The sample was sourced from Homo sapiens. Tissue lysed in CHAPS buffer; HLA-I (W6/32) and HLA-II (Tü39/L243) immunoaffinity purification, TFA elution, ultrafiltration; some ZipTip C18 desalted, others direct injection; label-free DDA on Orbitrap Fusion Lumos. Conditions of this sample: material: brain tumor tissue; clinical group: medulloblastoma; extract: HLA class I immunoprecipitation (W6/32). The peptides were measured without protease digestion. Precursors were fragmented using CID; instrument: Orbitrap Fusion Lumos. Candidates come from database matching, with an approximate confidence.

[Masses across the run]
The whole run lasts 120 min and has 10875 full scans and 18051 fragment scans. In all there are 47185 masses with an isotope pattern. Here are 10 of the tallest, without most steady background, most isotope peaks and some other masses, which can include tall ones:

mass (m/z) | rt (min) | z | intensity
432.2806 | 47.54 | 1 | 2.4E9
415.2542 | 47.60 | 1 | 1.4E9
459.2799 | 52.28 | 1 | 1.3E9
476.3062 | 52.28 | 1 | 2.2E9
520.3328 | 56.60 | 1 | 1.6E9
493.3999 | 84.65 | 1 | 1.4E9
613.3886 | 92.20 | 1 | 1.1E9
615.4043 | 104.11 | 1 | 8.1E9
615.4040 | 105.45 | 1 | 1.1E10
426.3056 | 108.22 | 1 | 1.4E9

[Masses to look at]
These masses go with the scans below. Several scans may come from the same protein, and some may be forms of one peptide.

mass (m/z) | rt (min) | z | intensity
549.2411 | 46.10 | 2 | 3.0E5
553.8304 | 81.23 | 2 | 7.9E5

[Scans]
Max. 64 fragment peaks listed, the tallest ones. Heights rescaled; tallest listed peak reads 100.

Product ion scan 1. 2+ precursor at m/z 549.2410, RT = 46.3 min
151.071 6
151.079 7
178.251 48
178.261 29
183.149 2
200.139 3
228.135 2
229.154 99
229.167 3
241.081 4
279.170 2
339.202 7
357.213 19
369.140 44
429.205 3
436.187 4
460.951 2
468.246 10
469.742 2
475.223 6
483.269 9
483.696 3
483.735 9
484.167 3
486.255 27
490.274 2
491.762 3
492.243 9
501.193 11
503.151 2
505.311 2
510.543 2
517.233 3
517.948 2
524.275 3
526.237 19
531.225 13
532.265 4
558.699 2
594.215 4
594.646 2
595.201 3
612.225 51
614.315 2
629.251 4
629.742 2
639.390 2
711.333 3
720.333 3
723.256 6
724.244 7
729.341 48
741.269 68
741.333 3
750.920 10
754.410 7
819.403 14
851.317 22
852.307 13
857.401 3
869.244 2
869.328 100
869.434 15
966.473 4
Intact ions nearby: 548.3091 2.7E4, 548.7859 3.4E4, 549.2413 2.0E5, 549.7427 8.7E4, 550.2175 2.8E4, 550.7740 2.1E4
Labelled peaks: 229.154 [y2]; 339.202 [y4-H2O]; 357.213 [y4]; 468.246 [y5-H2O]; 483.696 [b9++]; 486.255 [y5]; 594.215 [b5-H2O]; 612.225 [b5]; 723.256 [b6-H2O]; 741.269 [b6]; 851.317 [b8-H2O]; 869.328 [b8]
Plausible peptides:
* TEDHEEAGPL (fairly high)

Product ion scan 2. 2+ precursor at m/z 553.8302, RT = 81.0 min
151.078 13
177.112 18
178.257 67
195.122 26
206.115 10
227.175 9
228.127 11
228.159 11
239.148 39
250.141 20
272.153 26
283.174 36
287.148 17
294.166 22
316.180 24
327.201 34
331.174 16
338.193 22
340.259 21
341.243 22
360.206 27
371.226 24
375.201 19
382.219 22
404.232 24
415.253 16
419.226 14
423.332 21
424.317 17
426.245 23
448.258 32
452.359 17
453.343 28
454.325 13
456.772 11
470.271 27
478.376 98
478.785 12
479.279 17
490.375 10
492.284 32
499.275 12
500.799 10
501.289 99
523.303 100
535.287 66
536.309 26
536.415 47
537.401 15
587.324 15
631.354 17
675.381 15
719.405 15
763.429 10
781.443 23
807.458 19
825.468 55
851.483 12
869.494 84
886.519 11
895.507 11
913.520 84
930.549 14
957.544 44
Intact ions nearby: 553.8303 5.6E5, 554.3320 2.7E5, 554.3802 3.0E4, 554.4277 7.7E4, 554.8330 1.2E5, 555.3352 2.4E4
Labelled peaks: 227.175 [b2]; 340.259 [b3]; 360.206 [y3]; 453.343 [b4]; 957.544 [b8-H2O]
Plausible peptides:
* LLLLM(ox)FEVL (fairly high)

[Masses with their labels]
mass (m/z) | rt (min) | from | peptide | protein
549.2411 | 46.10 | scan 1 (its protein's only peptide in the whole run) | TEDHEEAGPL | TMEM59 (rests on one peptide)
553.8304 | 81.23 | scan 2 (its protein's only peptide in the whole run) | LLLLM(ox)FEVL | TMEM185A (or a close relative) (rests on one peptide)